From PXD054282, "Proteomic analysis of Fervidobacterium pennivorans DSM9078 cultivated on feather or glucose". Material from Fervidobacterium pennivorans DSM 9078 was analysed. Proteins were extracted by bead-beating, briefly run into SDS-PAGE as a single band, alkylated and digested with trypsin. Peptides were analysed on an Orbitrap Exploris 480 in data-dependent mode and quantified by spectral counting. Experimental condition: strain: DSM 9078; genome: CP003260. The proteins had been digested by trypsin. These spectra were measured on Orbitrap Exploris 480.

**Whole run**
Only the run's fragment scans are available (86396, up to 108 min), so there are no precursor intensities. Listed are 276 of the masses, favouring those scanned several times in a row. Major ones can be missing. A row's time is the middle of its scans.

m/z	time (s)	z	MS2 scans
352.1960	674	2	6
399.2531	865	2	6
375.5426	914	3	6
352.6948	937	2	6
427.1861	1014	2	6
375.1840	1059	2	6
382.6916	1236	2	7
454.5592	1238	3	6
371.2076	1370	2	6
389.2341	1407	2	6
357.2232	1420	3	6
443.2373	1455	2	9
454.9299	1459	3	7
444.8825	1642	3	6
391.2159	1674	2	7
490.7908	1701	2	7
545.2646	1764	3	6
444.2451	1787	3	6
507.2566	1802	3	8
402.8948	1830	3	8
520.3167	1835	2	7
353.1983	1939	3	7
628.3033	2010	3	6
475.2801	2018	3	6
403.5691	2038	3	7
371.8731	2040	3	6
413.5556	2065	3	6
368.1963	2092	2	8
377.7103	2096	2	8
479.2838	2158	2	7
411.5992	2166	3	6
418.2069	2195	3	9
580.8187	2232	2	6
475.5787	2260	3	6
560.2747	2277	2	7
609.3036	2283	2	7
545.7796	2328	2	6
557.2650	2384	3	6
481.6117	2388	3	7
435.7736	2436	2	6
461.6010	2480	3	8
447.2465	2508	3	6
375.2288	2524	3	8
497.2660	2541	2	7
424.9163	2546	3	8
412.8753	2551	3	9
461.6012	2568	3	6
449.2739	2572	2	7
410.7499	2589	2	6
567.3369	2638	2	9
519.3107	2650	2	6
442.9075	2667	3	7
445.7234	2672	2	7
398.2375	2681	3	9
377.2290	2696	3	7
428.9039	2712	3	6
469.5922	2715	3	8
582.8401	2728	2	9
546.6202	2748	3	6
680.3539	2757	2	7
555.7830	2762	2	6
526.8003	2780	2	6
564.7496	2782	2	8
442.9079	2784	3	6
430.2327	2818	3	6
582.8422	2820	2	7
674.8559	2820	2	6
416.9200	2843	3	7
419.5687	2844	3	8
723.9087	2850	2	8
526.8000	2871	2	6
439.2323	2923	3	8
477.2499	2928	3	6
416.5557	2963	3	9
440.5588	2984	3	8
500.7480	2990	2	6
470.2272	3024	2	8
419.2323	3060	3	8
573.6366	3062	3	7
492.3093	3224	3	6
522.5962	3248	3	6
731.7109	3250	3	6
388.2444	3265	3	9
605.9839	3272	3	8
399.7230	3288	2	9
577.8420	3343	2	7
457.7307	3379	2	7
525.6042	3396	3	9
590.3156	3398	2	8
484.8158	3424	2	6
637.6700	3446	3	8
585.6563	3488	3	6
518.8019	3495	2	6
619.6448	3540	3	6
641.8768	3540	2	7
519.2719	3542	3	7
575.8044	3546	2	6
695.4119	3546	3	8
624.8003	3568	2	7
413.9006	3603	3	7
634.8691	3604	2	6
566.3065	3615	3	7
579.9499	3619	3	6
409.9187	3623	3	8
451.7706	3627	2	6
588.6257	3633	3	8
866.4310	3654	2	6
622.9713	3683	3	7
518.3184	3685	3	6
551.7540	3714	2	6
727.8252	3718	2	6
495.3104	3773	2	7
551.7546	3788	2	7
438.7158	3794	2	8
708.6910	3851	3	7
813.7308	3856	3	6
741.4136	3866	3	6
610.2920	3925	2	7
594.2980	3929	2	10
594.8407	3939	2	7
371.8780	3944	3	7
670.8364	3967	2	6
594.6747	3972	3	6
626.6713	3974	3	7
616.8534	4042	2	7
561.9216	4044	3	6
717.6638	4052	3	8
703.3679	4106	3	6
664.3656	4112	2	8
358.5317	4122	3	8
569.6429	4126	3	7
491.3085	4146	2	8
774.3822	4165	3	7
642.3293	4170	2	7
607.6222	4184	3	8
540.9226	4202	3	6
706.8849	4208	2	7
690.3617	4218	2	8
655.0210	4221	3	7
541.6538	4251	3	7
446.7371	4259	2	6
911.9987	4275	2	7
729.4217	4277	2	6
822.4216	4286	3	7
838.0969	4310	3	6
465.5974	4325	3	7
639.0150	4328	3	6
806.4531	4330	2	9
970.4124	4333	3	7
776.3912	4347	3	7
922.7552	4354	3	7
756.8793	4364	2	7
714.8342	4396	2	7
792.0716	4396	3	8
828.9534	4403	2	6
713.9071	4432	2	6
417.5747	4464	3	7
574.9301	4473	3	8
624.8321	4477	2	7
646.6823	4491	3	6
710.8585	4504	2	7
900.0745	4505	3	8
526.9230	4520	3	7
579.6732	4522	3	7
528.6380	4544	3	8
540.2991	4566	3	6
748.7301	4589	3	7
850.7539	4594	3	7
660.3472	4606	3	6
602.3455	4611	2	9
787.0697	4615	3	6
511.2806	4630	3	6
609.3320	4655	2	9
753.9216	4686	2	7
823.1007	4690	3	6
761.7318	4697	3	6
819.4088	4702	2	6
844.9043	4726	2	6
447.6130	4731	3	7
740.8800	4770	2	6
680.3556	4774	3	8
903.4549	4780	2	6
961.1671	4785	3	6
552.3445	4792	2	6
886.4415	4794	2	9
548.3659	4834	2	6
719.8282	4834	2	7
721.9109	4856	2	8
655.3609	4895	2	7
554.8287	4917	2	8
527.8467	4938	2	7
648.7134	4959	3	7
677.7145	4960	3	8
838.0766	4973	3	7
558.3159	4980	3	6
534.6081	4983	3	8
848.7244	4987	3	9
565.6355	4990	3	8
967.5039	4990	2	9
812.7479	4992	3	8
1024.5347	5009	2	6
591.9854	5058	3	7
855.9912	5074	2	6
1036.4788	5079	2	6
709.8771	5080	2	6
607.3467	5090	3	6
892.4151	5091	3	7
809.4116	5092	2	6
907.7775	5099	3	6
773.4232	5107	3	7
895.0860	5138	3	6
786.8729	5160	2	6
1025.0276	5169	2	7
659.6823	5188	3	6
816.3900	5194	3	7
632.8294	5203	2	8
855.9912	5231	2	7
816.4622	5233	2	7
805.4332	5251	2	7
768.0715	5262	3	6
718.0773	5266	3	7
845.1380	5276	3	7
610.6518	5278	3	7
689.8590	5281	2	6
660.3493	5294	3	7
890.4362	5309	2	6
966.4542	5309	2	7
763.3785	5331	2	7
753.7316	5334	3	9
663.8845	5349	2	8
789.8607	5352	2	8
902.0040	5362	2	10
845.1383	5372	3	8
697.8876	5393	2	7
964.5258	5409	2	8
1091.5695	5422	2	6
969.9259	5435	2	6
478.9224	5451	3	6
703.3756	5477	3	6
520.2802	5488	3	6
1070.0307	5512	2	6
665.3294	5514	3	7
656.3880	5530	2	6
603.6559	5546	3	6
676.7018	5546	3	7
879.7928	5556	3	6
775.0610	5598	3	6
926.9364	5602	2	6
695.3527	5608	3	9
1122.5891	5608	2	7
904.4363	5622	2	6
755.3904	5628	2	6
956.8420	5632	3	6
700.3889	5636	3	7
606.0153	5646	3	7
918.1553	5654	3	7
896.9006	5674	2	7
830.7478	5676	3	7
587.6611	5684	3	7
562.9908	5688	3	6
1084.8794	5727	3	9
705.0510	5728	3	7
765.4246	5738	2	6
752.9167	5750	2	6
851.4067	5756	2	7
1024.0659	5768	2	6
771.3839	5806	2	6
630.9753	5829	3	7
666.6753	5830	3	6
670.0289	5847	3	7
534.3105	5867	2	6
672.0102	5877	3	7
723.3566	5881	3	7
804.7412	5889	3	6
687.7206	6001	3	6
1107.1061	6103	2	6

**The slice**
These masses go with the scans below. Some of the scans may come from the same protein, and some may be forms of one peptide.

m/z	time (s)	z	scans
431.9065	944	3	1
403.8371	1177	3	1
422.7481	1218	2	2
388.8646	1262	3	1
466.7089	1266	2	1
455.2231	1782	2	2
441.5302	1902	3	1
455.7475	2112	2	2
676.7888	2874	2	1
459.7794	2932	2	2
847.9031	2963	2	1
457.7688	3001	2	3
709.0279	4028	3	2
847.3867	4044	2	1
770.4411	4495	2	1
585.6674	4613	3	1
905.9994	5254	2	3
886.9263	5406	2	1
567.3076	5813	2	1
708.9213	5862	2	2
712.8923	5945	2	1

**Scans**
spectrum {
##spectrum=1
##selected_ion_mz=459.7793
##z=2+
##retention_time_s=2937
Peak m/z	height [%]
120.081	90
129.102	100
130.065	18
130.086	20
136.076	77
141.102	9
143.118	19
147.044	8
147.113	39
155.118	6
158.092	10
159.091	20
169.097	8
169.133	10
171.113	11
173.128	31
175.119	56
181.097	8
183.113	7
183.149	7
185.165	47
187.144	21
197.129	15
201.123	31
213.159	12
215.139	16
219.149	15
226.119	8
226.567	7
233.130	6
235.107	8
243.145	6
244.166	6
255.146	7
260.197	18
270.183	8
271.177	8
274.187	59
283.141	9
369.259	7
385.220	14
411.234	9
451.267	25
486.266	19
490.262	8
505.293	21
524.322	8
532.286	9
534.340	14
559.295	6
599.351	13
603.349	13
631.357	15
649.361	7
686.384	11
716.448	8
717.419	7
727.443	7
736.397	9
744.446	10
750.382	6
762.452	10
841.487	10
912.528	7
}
Assignment: RLDFVLR (prob. 0.98)
Source protein: HD superfamily phosphohydrolase (Ferpe_1463, H9UDD9)
Fragment assignments: 120.08: immonium F, 158.09: y1-NH3, 175.12: y1, 271.18: y2-NH3, 369.26: y3-H2O, 385.22: b3, 451.27: parent-NH3(2+), 532.29: b4, 534.34: y4, 631.36: b5, 716.45: a6, 744.45: b6, 762.45: y6

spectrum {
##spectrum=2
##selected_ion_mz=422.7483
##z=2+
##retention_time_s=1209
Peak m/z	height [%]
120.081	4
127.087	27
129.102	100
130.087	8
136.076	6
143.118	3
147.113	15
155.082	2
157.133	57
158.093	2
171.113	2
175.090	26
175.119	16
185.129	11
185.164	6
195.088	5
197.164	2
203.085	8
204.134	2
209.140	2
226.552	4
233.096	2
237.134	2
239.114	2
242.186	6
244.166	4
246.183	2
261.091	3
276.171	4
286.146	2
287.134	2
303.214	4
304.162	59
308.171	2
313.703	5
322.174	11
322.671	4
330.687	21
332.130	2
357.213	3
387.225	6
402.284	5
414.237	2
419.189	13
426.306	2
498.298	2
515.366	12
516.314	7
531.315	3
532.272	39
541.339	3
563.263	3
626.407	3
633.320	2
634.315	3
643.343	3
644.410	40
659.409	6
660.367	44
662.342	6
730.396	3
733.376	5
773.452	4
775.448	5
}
Assignment: ALKLDER (prob. 0.99)
Source protein: HD superfamily phosphohydrolase (Ferpe_1463, H9UDD9)
Fragment assignments: 157.13: a2, 158.09: y1-NH3, 175.12: y1, 185.13: b2, 242.19: int LK, 287.13: y2-NH3, 304.16: y2, 322.17: y5-NH3(2+), 330.69: y5(2+), 357.21: int KLD, 387.23: y6(2+), 414.24: parent-NH3(2+), 419.19: y3, 426.31: b4, 532.27: y4, 541.34: b5, 643.34: y5-NH3, 660.37: y5, 773.45: y6
Probably mixed in: AMELVRK (2+), giving 147.11: y1, 203.09: b2, 303.21: y2, 332.13: b3, 402.28: y3, 515.37: y4, 644.41: y5, 775.45: y6

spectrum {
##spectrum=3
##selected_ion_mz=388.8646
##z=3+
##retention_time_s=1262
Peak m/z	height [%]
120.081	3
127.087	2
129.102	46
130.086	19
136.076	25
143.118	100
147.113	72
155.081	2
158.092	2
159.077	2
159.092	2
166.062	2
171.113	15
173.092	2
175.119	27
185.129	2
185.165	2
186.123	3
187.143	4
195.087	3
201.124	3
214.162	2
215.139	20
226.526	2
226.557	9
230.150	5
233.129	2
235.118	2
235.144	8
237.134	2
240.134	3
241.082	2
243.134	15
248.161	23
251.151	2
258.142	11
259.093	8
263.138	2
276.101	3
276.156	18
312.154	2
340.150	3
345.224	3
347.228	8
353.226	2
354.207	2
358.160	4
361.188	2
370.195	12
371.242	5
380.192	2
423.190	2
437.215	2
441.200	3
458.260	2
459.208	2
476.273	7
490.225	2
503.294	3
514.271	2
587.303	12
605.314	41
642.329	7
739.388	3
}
Assignment: YVYPGATHTR (prob. 0.60) / none of these (prob. 0.40)
Source protein: HD superfamily phosphohydrolase (Ferpe_1463, H9UDD9), if the peptide is right
Fragment assignments: 136.08: immonium Y, 158.09: y1-NH3, 175.12: y1, 235.14: a2, 263.14: b2, 361.19: y7-H2O(2+), 370.20: y7(2+), 514.27: y4, 642.33: y6, 739.39: y7

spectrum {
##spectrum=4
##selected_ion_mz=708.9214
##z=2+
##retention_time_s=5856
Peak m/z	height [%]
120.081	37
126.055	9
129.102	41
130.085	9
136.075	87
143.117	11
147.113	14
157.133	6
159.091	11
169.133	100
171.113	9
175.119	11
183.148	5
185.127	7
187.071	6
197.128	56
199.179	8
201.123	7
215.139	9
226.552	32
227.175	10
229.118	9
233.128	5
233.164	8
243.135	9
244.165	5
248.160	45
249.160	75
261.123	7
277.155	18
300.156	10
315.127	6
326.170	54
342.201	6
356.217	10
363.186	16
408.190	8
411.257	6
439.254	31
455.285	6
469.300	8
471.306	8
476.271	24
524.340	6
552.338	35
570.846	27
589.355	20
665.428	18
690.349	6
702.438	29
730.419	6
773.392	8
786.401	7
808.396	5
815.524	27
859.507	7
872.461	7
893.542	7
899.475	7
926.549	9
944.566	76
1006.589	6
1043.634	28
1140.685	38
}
Assignment: LYPVEILIIDTK (prob. 0.99)
Source protein: HD superfamily phosphohydrolase (Ferpe_1463, H9UDD9)
Fragment assignments: 129.10: y1-H2O, 130.09: y1-NH3, 136.08: immonium Y, 147.11: y1, 169.13: int PV-CO, 197.13: int PV, 199.18: int IL-CO, 201.12: int VE-CO, 215.14: int EI-CO, 227.18: int IL, 229.12: int VE, 233.13: int YP-CO, 243.14: int EI, 248.16: y2, 249.16: a2, 261.12: int YP, 277.16: b2, 326.17: int PVE, 342.20: int VEI, 356.22: int EIL, 363.19: y3, 439.25: int PVEI, 455.29: int VEIL, 469.30: int EILI, 476.27: y4, 552.34: int PVEIL, 570.85: y10(2+), 589.36: y5, 702.44: y6, 815.52: y7, 926.55: y8-H2O, 944.57: y8, 1043.63: y9, 1140.69: y10

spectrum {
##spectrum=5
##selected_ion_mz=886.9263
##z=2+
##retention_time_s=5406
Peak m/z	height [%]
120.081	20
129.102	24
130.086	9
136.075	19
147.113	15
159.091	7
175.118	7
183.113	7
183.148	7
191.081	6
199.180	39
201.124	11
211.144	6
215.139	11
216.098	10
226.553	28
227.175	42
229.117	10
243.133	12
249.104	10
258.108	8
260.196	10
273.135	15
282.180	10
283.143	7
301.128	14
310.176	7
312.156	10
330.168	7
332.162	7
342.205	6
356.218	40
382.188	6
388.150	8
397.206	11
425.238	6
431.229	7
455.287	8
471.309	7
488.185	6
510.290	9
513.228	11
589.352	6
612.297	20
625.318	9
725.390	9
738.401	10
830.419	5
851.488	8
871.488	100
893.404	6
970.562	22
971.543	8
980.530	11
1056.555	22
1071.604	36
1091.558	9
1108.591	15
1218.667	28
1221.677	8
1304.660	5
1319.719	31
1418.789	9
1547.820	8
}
Assignment: AADM[Oxidation]M[Oxidation]IQELLDLSYK (prob. 0.99)
Source protein: HD superfamily phosphohydrolase (Ferpe_1463, H9UDD9)
Fragment assignments: 129.10: y1-H2O, 130.09: y1-NH3, 136.08: immonium Y, 147.11: y1, 258.11: b3, 310.18: y2, 397.21: y3, 510.29: y4, 625.32: y5, 738.40: y6, 851.49: y7, 980.53: y8, 1091.56: y9-NH3, 1108.59: y9, 1221.68: y10
Probably mixed in: LIEVTFTVPNATEVIK (2+), giving 227.18: b2, 260.20: y2, 356.22: b3, 455.29: b4, 589.35: y5, 871.49: y8, 970.56: y9, 1071.60: y10, 1218.67: y11, 1319.72: y12, 1418.79: y13

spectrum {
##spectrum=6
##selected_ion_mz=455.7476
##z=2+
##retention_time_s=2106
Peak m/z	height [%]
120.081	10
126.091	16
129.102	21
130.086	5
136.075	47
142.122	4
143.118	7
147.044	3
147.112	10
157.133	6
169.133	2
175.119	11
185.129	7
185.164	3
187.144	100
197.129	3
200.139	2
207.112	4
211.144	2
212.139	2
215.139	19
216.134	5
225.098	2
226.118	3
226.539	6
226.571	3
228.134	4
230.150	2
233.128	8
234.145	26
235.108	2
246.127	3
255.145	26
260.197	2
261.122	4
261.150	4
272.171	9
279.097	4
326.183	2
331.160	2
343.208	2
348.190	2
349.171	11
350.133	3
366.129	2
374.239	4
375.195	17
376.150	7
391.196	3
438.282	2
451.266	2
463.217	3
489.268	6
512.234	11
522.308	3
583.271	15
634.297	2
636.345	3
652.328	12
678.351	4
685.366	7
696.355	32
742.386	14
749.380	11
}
Assignment: TILAYDSK (prob. 0.99)
Source protein: HD superfamily phosphohydrolase (Ferpe_1463, H9UDD9)
Fragment assignments: 129.10: y1-H2O, 130.09: y1-NH3, 136.08: immonium Y, 147.11: y1, 157.13: int LA-CO, 185.13: int LA, 187.14: a2, 197.13: b2-H2O, 207.11: int AY-CO, 215.14: b2, 216.13: y2-H2O, 234.15: y2, 235.11: int AY, 279.10: int YD, 331.16: y3-H2O, 348.19: int LAY, 349.17: y3, 350.13: int AYD, 366.13: int YDS, 463.22: int LAYD, 512.23: y4, 583.27: y5, 678.35: y6-H2O, 696.36: y6
Probably mixed in: YPYDLNK (2+), giving 261.12: b2, 374.24: y3, 489.27: y4, 652.33: y5, 749.38: y6

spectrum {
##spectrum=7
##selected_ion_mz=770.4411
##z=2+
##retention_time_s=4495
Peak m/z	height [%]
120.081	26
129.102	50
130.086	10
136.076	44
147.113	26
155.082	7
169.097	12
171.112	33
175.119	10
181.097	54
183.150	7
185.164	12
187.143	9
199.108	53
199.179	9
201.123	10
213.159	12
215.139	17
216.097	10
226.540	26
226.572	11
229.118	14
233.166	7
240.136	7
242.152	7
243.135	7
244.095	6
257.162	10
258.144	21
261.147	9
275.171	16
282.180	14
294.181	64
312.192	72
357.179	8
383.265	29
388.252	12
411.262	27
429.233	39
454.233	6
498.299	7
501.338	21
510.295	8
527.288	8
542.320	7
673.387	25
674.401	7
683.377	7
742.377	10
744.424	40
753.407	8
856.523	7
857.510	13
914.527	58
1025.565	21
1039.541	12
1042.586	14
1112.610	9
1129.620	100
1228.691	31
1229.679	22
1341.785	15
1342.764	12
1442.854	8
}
Assignment: PTLVSQGIAGDLLQK (prob. 0.99)
Source protein: HD superfamily phosphohydrolase (Ferpe_1463, H9UDD9)
Fragment assignments: 129.10: y1-H2O, 130.09: y1-NH3, 147.11: y1, 171.11: a2, 181.10: b2-H2O, 185.16: int LV-CO, 187.14: int TL-CO, 199.11: b2, 201.12: int DL-CO, 213.16: int LV, 215.14: int TL, 216.10: int SQ, 229.12: int DL, 242.15: int LQ, 244.10: int AGD, 257.16: y2-H2O, 258.14: y2-NH3, 275.17: y2, 294.18: b3-H2O, 312.19: b3, 357.18: int IAGD, 383.27: a4, 388.25: y3, 411.26: b4, 501.34: y4, 673.39: y6, 683.38: b7, 744.42: y7, 857.51: y8, 914.53: y9, 1025.57: y10-NH3, 1039.54: b11, 1042.59: y10, 1129.62: y11, 1228.69: y12, 1341.79: y13

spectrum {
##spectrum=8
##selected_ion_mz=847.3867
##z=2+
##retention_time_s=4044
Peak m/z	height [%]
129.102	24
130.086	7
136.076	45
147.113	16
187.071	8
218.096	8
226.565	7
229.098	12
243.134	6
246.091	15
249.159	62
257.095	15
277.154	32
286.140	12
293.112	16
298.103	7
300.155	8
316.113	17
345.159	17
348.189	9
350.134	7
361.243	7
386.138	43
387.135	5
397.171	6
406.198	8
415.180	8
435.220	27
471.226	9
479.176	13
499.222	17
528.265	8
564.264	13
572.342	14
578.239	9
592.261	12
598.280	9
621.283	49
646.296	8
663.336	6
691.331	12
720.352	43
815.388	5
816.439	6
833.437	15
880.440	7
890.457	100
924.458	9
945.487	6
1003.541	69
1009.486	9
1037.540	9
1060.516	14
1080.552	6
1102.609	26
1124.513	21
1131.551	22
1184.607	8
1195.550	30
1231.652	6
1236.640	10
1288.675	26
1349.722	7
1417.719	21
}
Assignment: C[Pyro-carbamidomethyl]LEIADEEDM[Oxidation]KTIK (prob. 0.75) / none of these (prob. 0.25)
Source protein: HD superfamily phosphohydrolase (Ferpe_1463, H9UDD9), if the peptide is right
Fragment assignments: 129.10: y1-H2O, 130.09: y1-NH3, 147.11: y1, 229.10: a2, 257.10: b2, 361.24: y3, 386.14: b3, 471.23: a4, 499.22: b4, 598.28: y10(2+), 815.39: parent-CH4SO(2+), 880.44: y7, 945.49: y8-CH4SO, 1009.49: y8, 1060.52: y9-CH4SO, 1124.51: y9, 1131.55: y10-CH4SO, 1195.55: y10

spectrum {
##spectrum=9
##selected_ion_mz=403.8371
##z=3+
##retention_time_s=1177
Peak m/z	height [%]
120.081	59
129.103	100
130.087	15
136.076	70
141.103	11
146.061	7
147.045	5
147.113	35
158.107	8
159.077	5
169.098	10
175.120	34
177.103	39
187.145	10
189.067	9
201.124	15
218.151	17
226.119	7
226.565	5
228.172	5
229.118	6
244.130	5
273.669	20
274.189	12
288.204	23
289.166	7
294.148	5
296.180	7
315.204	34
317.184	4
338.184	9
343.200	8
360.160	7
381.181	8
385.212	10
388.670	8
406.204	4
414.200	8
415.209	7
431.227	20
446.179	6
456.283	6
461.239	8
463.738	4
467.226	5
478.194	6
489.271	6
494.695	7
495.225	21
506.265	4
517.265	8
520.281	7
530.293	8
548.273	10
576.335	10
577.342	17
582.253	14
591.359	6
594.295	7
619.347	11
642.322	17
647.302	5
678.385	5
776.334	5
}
Assignment: GFNDGHDEYR (prob. 0.90)
Source protein: HD superfamily phosphohydrolase (Ferpe_1463, H9UDD9)
Fragment assignments: 120.08: immonium F, 136.08: immonium Y, 175.12: y1, 177.10: a2, 338.18: y2, 360.16: y5(2+), 388.67: y6(2+), 467.23: y3, 494.70: y8-NH3(2+), 582.25: y4, 776.33: y6

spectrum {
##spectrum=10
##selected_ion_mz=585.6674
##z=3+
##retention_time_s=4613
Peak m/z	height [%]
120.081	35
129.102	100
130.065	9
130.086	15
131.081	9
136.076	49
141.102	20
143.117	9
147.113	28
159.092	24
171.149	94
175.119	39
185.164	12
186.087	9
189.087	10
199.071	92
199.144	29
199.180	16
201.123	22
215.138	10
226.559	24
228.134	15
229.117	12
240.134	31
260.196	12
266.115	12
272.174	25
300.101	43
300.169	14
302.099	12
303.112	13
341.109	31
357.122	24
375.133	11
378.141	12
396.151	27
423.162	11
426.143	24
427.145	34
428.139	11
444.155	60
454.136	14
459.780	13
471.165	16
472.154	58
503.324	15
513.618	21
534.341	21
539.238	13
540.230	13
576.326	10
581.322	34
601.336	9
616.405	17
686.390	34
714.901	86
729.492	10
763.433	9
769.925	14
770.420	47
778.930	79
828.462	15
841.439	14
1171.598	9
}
Assignment: VVQGPLGADRLDFVLR (prob. 0.99)
Source protein: HD superfamily phosphohydrolase (Ferpe_1463, H9UDD9)
Fragment assignments: 120.08: immonium F, 171.15: a2, 175.12: y1, 199.14: b2, 459.78: y7(2+), 534.34: y4, 581.32: y10(2+), 686.39: y12(2+), 714.90: y13(2+), 769.93: y14-H2O(2+), 770.42: y14-NH3(2+), 778.93: y14(2+), 828.46: y15(2+)

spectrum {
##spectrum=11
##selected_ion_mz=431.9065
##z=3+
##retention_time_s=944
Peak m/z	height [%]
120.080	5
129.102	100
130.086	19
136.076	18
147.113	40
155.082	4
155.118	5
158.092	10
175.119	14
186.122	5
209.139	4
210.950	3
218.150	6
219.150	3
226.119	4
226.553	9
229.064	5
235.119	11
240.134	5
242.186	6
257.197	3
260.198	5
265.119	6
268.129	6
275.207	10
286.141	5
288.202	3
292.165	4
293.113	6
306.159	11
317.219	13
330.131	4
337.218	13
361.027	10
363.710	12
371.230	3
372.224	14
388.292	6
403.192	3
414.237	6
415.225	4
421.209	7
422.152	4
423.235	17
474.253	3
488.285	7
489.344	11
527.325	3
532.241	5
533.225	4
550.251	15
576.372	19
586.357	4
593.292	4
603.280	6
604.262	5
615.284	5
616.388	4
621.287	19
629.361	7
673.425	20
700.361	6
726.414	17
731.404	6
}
Assignment: KYEEAPSTLKK (prob. 0.99)
Source protein: HD superfamily phosphohydrolase (Ferpe_1463, H9UDD9)
Fragment assignments: 129.10: y1-H2O, 130.09: y1-NH3, 136.08: immonium Y, 147.11: y1, 257.20: y2-H2O, 268.13: int PST-H2O, 275.21: y2, 286.14: int PST, 292.17: b2, 330.13: int EEA, 337.22: y6(2+), 388.29: y3, 403.19: b7(2+), 421.21: b3, 489.34: y4, 532.24: b4-H2O, 533.23: b4-NH3, 550.25: b4, 576.37: y5, 593.29: a5, 603.28: b5-H2O, 604.26: b5-NH3, 621.29: b5, 673.43: y6

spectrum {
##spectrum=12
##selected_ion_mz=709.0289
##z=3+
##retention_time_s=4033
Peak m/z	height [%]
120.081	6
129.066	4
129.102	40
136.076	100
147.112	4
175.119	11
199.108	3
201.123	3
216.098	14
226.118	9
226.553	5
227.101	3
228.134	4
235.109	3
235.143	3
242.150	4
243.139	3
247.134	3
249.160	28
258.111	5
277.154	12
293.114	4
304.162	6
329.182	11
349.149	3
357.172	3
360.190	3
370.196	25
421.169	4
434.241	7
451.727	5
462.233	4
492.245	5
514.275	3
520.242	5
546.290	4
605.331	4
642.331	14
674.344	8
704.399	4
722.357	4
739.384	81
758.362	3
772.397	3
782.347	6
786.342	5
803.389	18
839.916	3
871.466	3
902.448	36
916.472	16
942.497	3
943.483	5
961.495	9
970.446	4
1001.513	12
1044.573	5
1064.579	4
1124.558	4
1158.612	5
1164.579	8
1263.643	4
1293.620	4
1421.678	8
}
Assignment: YLSQLVGAEYVYPGATHTR (prob. 0.99)
Source protein: HD superfamily phosphohydrolase (Ferpe_1463, H9UDD9)
Fragment assignments: 129.07: int GA, 136.08: immonium Y, 175.12: y1, 201.12: int LS, 216.10: int SQ, 226.12: int PGA, 228.13: int VGA, 242.15: int QL, 249.16: a2, 258.11: int GAE, 277.15: b2, 293.11: int EY, 329.18: int LSQ, 360.19: int VYP, 370.20: y7(2+), 421.17: int GAEY, 451.73: y8(2+), 492.25: b4, 514.28: y4, 605.33: b5, 642.33: y6, 704.40: b6, 722.36: y7-NH3, 739.38: y7, 902.45: y8, 943.48: b9-H2O, 961.50: b9, 1001.51: y9, 1124.56: b10, 1164.58: y10, 1293.62: y11, 1421.68: y13

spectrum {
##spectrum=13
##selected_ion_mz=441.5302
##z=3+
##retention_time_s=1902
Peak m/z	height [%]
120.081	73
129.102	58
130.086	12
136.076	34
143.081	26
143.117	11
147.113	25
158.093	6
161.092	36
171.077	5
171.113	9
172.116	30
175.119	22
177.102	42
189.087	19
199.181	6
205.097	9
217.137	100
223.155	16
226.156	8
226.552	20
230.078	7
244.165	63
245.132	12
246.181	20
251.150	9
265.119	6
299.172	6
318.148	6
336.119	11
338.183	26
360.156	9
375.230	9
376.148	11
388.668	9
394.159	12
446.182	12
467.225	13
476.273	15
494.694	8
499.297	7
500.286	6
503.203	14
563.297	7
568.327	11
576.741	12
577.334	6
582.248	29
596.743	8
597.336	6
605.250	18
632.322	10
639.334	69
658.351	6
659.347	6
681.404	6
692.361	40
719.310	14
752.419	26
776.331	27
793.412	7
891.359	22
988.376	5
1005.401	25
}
Relative to scan 9, this peptide measures about 113.08 Da heavier. Shared peaks include scan 9's y1, y2, y3, y4, y5(2+), y6 and y6(2+).
Assignment: LGFNDGHDEYR (prob. 0.99)
Source protein: HD superfamily phosphohydrolase (Ferpe_1463, H9UDD9)
Fragment assignments: 120.08: immonium F, 136.08: immonium Y, 143.12: a2, 158.09: y1-NH3, 171.11: b2, 175.12: y1, 338.18: y2, 360.16: y5(2+), 388.67: y6(2+), 446.18: y7(2+), 467.23: y3, 494.69: y8-NH3(2+), 503.20: y8(2+), 576.74: y9(2+), 582.25: y4, 596.74: y10-NH3(2+), 605.25: y10(2+), 719.31: y5, 776.33: y6, 891.36: y7, 988.38: y8-NH3, 1005.40: y8

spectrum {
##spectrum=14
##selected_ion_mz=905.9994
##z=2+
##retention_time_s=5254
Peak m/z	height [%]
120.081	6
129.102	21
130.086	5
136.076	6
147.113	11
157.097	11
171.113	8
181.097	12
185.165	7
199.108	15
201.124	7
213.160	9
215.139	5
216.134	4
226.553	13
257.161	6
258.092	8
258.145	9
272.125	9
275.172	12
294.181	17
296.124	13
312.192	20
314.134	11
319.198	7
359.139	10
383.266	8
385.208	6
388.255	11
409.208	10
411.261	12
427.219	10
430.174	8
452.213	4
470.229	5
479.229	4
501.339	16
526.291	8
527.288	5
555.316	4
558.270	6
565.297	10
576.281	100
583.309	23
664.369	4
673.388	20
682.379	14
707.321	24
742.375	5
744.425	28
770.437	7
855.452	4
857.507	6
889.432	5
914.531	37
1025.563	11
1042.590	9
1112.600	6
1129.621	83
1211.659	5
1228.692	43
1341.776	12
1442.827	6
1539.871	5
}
Relative to scan 7, this peptide measures about 271.12 Da heavier. Recurring here: that scan's y6, y7, y8, y9, y10, y11, y12 and y13. Moved by the same mass: scan 7's b2 to 470.23 (b5 here), b3 to 583.31 (b6 here), b4 to 682.38 (b7 here).
Assignment: GVDPTLVSQGIAGDLLQK (prob. 0.99)
Source protein: HD superfamily phosphohydrolase (Ferpe_1463, H9UDD9)
Fragment assignments: 129.10: a2, 130.09: y1-NH3, 147.11: y1, 157.10: b2, 171.11: int GI, 181.10: int PT-H2O, 185.17: int LV-CO, 199.11: int PT, 213.16: int LV, 215.14: int TL, 257.16: y2-H2O, 258.15: y2-NH3, 272.13: b3, 275.17: y2, 294.18: int PTL-H2O, 296.12: int DPT-H2O, 312.19: int PTL, 314.13: int DPT, 388.26: y3, 411.26: int PTLV, 427.22: int DPTL, 452.21: b5-H2O, 470.23: b5, 501.34: y4, 555.32: a6, 565.30: b6-H2O, 583.31: b6, 664.37: b7-H2O, 673.39: y6, 682.38: b7, 744.43: y7, 770.44: y15(2+), 857.51: y8, 914.53: y9, 1025.56: y10-NH3, 1042.59: y10, 1112.60: y11-NH3, 1129.62: y11, 1211.66: y12-NH3, 1228.69: y12, 1341.78: y13, 1442.83: y14, 1539.87: y15

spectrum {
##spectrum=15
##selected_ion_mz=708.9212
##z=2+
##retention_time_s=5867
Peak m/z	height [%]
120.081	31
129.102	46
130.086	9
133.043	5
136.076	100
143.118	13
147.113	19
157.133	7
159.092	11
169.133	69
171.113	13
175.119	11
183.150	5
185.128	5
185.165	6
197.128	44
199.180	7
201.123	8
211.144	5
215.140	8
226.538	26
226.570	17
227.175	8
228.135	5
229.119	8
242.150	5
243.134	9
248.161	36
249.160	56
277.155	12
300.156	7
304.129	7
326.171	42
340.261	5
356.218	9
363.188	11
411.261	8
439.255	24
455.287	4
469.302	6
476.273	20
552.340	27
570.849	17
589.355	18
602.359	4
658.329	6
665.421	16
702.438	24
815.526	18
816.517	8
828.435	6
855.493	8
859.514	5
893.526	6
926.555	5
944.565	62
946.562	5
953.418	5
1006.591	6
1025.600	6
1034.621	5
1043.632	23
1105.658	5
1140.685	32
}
Same precursor as scan 4 and at about the same time. The peaks in common include scan 4's y4, y5, y6, y7, y8, y9, y10 and y10(2+).
Assignment: LYPVEILIIDTK (prob. 0.99)
Source protein: HD superfamily phosphohydrolase (Ferpe_1463, H9UDD9)
Fragment assignments: 129.10: y1-H2O, 130.09: y1-NH3, 136.08: immonium Y, 147.11: y1, 169.13: int PV-CO, 197.13: int PV, 199.18: int IL-CO, 201.12: int VE-CO, 215.14: int EI-CO, 227.18: int IL, 229.12: int VE, 243.13: int EI, 248.16: y2, 249.16: a2, 277.16: b2, 326.17: int PVE, 340.26: int ILI, 356.22: int EIL, 363.19: y3, 439.26: int PVEI, 455.29: int VEIL, 469.30: int EILI, 476.27: y4, 552.34: int PVEIL, 570.85: y10(2+), 589.36: y5, 665.42: int PVEILI, 702.44: y6, 815.53: y7, 926.56: y8-H2O, 944.57: y8, 1043.63: y9, 1140.69: y10

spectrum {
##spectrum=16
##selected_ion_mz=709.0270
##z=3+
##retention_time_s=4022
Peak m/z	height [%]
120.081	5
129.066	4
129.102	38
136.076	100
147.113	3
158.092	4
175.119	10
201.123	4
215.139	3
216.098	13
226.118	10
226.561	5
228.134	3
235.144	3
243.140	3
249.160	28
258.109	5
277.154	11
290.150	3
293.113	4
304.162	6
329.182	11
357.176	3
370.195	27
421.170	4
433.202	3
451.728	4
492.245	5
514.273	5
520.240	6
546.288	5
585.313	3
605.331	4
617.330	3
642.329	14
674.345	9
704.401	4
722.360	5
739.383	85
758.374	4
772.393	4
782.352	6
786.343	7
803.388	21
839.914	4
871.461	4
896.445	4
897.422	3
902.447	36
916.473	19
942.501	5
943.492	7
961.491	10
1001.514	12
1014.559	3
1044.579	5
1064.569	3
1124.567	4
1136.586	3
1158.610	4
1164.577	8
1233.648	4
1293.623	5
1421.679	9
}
The same precursor as scan 12 and at about the same time. The peaks in common include that scan's y7, y7(2+), y8, y8(2+), y9, y10, y11 and y13.
Assignment: YLSQLVGAEYVYPGATHTR (prob. 0.99)
Source protein: HD superfamily phosphohydrolase (Ferpe_1463, H9UDD9)
Fragment assignments: 129.07: int GA, 136.08: immonium Y, 158.09: y1-NH3, 175.12: y1, 201.12: int LS, 216.10: int SQ, 226.12: int PGA, 228.13: int VGA, 249.16: a2, 258.11: int GAE, 277.15: b2, 293.11: int EY, 329.18: int LSQ, 357.18: int VGAE, 370.20: y7(2+), 421.17: int GAEY, 451.73: y8(2+), 492.25: b4, 514.27: y4, 585.31: y5, 605.33: b5, 642.33: y6, 704.40: b6, 722.36: y7-NH3, 739.38: y7, 902.45: y8, 943.49: b9-H2O, 961.49: b9, 1001.51: y9, 1124.57: b10, 1164.58: y10, 1293.62: y11, 1421.68: y13

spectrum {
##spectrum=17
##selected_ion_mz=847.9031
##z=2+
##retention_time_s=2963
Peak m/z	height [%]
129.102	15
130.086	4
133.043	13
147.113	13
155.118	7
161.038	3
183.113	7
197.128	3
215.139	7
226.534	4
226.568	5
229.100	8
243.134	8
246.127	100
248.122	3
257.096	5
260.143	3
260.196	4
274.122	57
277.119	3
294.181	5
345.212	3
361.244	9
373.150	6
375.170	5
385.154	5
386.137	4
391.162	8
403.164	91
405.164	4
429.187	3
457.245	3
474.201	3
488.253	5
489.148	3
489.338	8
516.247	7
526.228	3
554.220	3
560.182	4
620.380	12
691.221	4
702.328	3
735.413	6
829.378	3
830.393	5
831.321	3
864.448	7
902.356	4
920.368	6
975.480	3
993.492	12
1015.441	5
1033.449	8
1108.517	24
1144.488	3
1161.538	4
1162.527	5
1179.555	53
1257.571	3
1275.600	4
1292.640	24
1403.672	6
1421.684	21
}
Assignment: C[Carbamidomethyl]LEIADEEDMKTIK (prob. 0.99)
Source protein: HD superfamily phosphohydrolase (Ferpe_1463, H9UDD9)
Fragment assignments: 129.10: y1-H2O, 130.09: y1-NH3, 133.04: a1, 147.11: y1, 197.13: int TI-H2O, 215.14: int TI, 243.13: int LE, 246.13: a2, 260.14: int MK, 260.20: y2, 274.12: b2, 361.24: y3, 375.17: a3, 385.15: b3-H2O, 403.16: b3, 488.25: a4, 489.15: int DEED, 489.34: y4, 516.25: b4, 620.38: y5, 735.41: y6, 864.45: y7, 975.48: y8-H2O, 993.49: y8, 1108.52: y9, 1161.54: y10-H2O, 1162.53: y10-NH3, 1179.56: y10, 1292.64: y11, 1403.67: y12-H2O, 1421.68: y12

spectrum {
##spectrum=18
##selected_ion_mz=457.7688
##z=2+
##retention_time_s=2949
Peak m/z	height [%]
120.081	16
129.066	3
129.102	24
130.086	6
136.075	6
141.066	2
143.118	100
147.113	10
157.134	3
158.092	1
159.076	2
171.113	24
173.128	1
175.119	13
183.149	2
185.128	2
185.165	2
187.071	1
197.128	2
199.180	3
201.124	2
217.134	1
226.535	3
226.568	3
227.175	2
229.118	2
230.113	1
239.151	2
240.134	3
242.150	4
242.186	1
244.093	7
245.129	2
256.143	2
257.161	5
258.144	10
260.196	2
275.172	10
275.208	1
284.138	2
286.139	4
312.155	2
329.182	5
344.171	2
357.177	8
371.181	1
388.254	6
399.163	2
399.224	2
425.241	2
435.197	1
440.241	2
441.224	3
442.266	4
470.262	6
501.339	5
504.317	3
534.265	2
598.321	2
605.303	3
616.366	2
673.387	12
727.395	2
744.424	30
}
Relative to scan 7, the neutral mass is about 625.34 Da lighter. Shared peaks include scan 7's y1, y2, y3, y4, y6 and y7.
Assignment: GIAGDLLQK (prob. 0.99)
Source protein: HD superfamily phosphohydrolase (Ferpe_1463, H9UDD9)
Fragment assignments: 129.07: int AG, 129.10: y1-H2O, 130.09: y1-NH3, 143.12: a2, 147.11: y1, 157.13: int IA-CO, 171.11: b2, 185.13: int IA, 199.18: int LL-CO, 201.12: int DL-CO, 227.18: int LL, 229.12: int DL, 242.15: b3, 244.09: int AGD, 257.16: y2-H2O, 258.14: y2-NH3, 275.17: y2, 286.14: int GDL, 357.18: int IAGD, 388.25: y3, 399.22: int GDLL, 470.26: int DLLQ, 501.34: y4, 616.37: y5, 673.39: y6, 727.40: y7-NH3, 744.42: y7

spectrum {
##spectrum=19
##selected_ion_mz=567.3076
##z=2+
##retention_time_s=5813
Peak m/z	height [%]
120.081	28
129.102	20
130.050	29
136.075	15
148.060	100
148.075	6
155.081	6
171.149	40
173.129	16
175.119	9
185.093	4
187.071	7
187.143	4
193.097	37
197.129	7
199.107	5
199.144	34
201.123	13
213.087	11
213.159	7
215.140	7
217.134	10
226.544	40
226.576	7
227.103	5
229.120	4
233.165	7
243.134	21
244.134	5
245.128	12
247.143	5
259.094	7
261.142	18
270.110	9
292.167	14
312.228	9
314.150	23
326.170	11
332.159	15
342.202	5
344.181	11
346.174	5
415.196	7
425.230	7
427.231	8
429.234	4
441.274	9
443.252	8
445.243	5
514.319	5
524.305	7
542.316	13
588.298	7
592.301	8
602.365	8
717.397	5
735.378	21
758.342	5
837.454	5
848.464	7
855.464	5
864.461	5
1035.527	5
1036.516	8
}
Assignment: VVLETPFSIE (prob. 0.99)
Source protein: HD superfamily phosphohydrolase (Ferpe_1463, H9UDD9)
Fragment assignments: 120.08: immonium F, 130.05: y1-H2O, 148.06: y1, 171.15: a2, 199.14: b2, 243.13: y2-H2O, 261.14: y2, 312.23: b3, 314.15: int PFS-H2O, 326.17: int LET-H2O, 332.16: int PFS, 342.20: int VLE, 344.18: int LET, 346.17: int TPF, 441.27: b4, 443.25: int VLET, 445.24: int PFSI, 514.32: a5, 524.31: b5-H2O, 542.32: b5, 592.30: y5, 855.46: b8-H2O

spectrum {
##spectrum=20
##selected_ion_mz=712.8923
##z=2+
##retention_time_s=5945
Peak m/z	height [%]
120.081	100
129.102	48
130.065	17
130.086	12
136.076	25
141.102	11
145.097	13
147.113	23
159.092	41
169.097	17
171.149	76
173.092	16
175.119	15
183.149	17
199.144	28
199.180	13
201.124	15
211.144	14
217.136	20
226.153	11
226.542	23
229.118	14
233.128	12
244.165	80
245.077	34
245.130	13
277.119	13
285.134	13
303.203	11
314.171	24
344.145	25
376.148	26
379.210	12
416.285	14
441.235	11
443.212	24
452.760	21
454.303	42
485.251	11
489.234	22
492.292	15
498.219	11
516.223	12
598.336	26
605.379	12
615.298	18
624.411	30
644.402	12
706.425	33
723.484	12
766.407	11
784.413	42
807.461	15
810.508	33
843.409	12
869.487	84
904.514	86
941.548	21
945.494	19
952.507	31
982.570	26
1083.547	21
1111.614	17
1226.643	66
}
Assignment: VVDEIYTILFGR (prob. 0.99)
Source protein: HD superfamily phosphohydrolase (Ferpe_1463, H9UDD9)
Fragment assignments: 120.08: immonium F, 136.08: immonium Y, 171.15: a2, 175.12: y1, 199.14: b2, 314.17: b3, 344.15: int VDE, 379.21: y3, 443.21: b4, 492.29: y4, 605.38: y5, 706.43: y6, 869.49: y7, 982.57: y8, 1111.61: y9, 1226.64: y10

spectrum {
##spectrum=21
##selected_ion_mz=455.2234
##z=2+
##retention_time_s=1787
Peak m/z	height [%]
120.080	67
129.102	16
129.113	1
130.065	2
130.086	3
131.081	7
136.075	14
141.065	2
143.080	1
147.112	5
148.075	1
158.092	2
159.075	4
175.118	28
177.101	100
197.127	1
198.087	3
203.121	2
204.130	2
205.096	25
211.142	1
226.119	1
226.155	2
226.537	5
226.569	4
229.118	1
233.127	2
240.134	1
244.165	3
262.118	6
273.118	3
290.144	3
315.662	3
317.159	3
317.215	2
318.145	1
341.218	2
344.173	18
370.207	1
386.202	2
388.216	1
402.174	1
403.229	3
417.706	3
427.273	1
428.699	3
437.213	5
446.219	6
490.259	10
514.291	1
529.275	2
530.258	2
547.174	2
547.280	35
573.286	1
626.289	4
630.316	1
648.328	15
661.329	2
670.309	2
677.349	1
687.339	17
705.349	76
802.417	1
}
Assignment: GFGTGSIDR (prob. 0.99)
Source protein: HD superfamily phosphohydrolase (Ferpe_1463, H9UDD9)
Fragment assignments: 120.08: immonium F, 129.11: immonium R, 131.08: int GT-CO, 141.07: int GT-H2O, 158.09: y1-NH3, 159.08: int GT, 175.12: y1, 177.10: a2, 205.10: b2, 229.12: int ID, 262.12: b3, 273.12: y2-NH3, 290.14: y2, 315.66: y6-H2O(2+), 344.17: y7-H2O(2+), 386.20: y3-NH3, 402.17: b5-H2O, 403.23: y3, 417.71: y8-H2O(2+), 446.22: parent-H2O(2+), 490.26: y4, 529.28: y5-H2O, 530.26: y5-NH3, 547.28: y5, 630.32: y6-H2O, 648.33: y6, 687.34: y7-H2O, 705.35: y7

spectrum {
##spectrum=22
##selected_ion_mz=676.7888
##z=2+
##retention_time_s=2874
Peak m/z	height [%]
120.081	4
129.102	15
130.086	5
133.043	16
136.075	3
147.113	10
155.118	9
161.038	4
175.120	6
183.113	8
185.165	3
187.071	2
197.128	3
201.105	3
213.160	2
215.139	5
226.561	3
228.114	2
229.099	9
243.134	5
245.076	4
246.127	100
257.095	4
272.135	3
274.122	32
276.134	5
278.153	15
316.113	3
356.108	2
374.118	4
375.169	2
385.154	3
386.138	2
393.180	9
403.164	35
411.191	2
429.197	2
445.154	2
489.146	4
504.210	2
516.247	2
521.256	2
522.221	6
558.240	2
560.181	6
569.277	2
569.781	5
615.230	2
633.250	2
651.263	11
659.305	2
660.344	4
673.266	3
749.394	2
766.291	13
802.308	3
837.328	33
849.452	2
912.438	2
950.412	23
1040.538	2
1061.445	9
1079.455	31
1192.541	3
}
Relative to scan 17, the neutral mass is about 342.23 Da lighter. The peaks in common include scan 17's b2, b3, b4 and y1. Moved by the same mass: scan 17's y5 to 278.15 (y2 here), y6 to 393.18 (y3 here), y7 to 522.22 (y4 here), y8 to 651.26 (y5 here), y9 to 766.29 (y6 here).
Assignment: C[Carbamidomethyl]LEIADEEDMK (prob. 0.99)
Source protein: HD superfamily phosphohydrolase (Ferpe_1463, H9UDD9)
Fragment assignments: 129.10: y1-H2O, 130.09: y1-NH3, 133.04: a1, 147.11: y1, 187.07: int AD, 215.14: int LE-CO, 243.13: int LE, 245.08: int DE, 246.13: a2, 274.12: b2, 278.15: y2, 316.11: int ADE, 356.11: int DEE-H2O, 374.12: int DEE, 375.17: a3, 385.15: b3-H2O, 393.18: y3, 403.16: b3, 429.20: int EIAD, 445.15: int ADEE, 489.15: int DEED, 504.21: y4-H2O, 516.25: b4, 522.22: y4, 569.28: b5-H2O, 633.25: y5-H2O, 651.26: y5, 766.29: y6, 837.33: y7, 950.41: y8, 1061.45: y9-H2O, 1079.46: y9, 1192.54: y10

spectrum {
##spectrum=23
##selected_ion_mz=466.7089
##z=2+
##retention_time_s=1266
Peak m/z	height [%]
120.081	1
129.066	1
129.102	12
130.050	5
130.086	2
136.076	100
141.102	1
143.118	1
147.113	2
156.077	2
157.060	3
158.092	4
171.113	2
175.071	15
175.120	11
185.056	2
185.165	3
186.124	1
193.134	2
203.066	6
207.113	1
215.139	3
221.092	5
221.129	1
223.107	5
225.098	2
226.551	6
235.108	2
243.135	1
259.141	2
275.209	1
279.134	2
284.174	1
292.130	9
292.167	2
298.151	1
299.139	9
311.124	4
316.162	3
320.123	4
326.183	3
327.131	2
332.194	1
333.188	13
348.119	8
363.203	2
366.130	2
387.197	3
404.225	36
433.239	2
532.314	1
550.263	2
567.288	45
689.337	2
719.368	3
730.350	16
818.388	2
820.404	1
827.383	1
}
Assignment: DSYYAGTR (prob. 0.99)
Source protein: HD superfamily phosphohydrolase (Ferpe_1463, H9UDD9)
Fragment assignments: 129.07: int AG, 136.08: immonium Y, 158.09: y1-NH3, 175.07: a2, 175.12: y1, 185.06: b2-H2O, 203.07: b2, 207.11: int YA-CO, 235.11: int YA, 259.14: y2-NH3, 292.13: int YAG, 316.16: y3-NH3, 333.19: y3, 348.12: b3-H2O, 366.13: b3, 387.20: y4-NH3, 404.23: y4, 550.26: y5-NH3, 567.29: y5, 730.35: y6

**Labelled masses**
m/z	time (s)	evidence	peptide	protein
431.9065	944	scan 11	KYEEAPSTLKK	HD superfamily phosphohydrolase (H9UDD9)
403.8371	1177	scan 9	GFNDGHDEYR	HD superfamily phosphohydrolase (H9UDD9)
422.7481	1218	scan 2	ALKLDER	HD superfamily phosphohydrolase (H9UDD9)
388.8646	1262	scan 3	YVYPGATHTR (uncertain)	HD superfamily phosphohydrolase (H9UDD9), if the peptide is right
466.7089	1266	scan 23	DSYYAGTR	HD superfamily phosphohydrolase (H9UDD9)
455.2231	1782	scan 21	GFGTGSIDR	HD superfamily phosphohydrolase (H9UDD9)
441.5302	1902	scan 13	LGFNDGHDEYR	HD superfamily phosphohydrolase (H9UDD9)
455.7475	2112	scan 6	TILAYDSK	HD superfamily phosphohydrolase (H9UDD9)
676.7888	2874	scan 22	C[Carbamidomethyl]LEIADEEDMK	HD superfamily phosphohydrolase (H9UDD9)
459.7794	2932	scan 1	RLDFVLR	HD superfamily phosphohydrolase (H9UDD9)
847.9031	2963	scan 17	C[Carbamidomethyl]LEIADEEDMKTIK	HD superfamily phosphohydrolase (H9UDD9)
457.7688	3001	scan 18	GIAGDLLQK	HD superfamily phosphohydrolase (H9UDD9)
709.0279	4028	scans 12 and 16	YLSQLVGAEYVYPGATHTR	HD superfamily phosphohydrolase (H9UDD9)
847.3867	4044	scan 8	C[Pyro-carbamidomethyl]LEIADEEDM[Oxidation]KTIK (uncertain)	HD superfamily phosphohydrolase (H9UDD9), if the peptide is right
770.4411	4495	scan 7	PTLVSQGIAGDLLQK	HD superfamily phosphohydrolase (H9UDD9)
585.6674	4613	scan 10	VVQGPLGADRLDFVLR	HD superfamily phosphohydrolase (H9UDD9)
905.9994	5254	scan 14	GVDPTLVSQGIAGDLLQK	HD superfamily phosphohydrolase (H9UDD9)
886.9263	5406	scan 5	AADM[Oxidation]M[Oxidation]IQELLDLSYK	HD superfamily phosphohydrolase (H9UDD9)
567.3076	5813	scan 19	VVLETPFSIE	HD superfamily phosphohydrolase (H9UDD9)
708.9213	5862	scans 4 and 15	LYPVEILIIDTK	HD superfamily phosphohydrolase (H9UDD9)
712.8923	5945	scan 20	VVDEIYTILFGR	HD superfamily phosphohydrolase (H9UDD9)

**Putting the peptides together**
- Scans 1, 2, 4, 5, 6, 7, 9, 10, 11, 12, 13, 14, 15, 16, 17, 18, 19, 20, 21, 22 and 23: 19 peptides of HD superfamily phosphohydrolase (Ferpe_1463, H9UDD9). These scans cover residues 16-27, 34-52, 106-116, 131-141, 185-217, 231-250, 265-286, 358-385 and 393-406 of its 498 residues. Scans 3 and 8 may belong here too.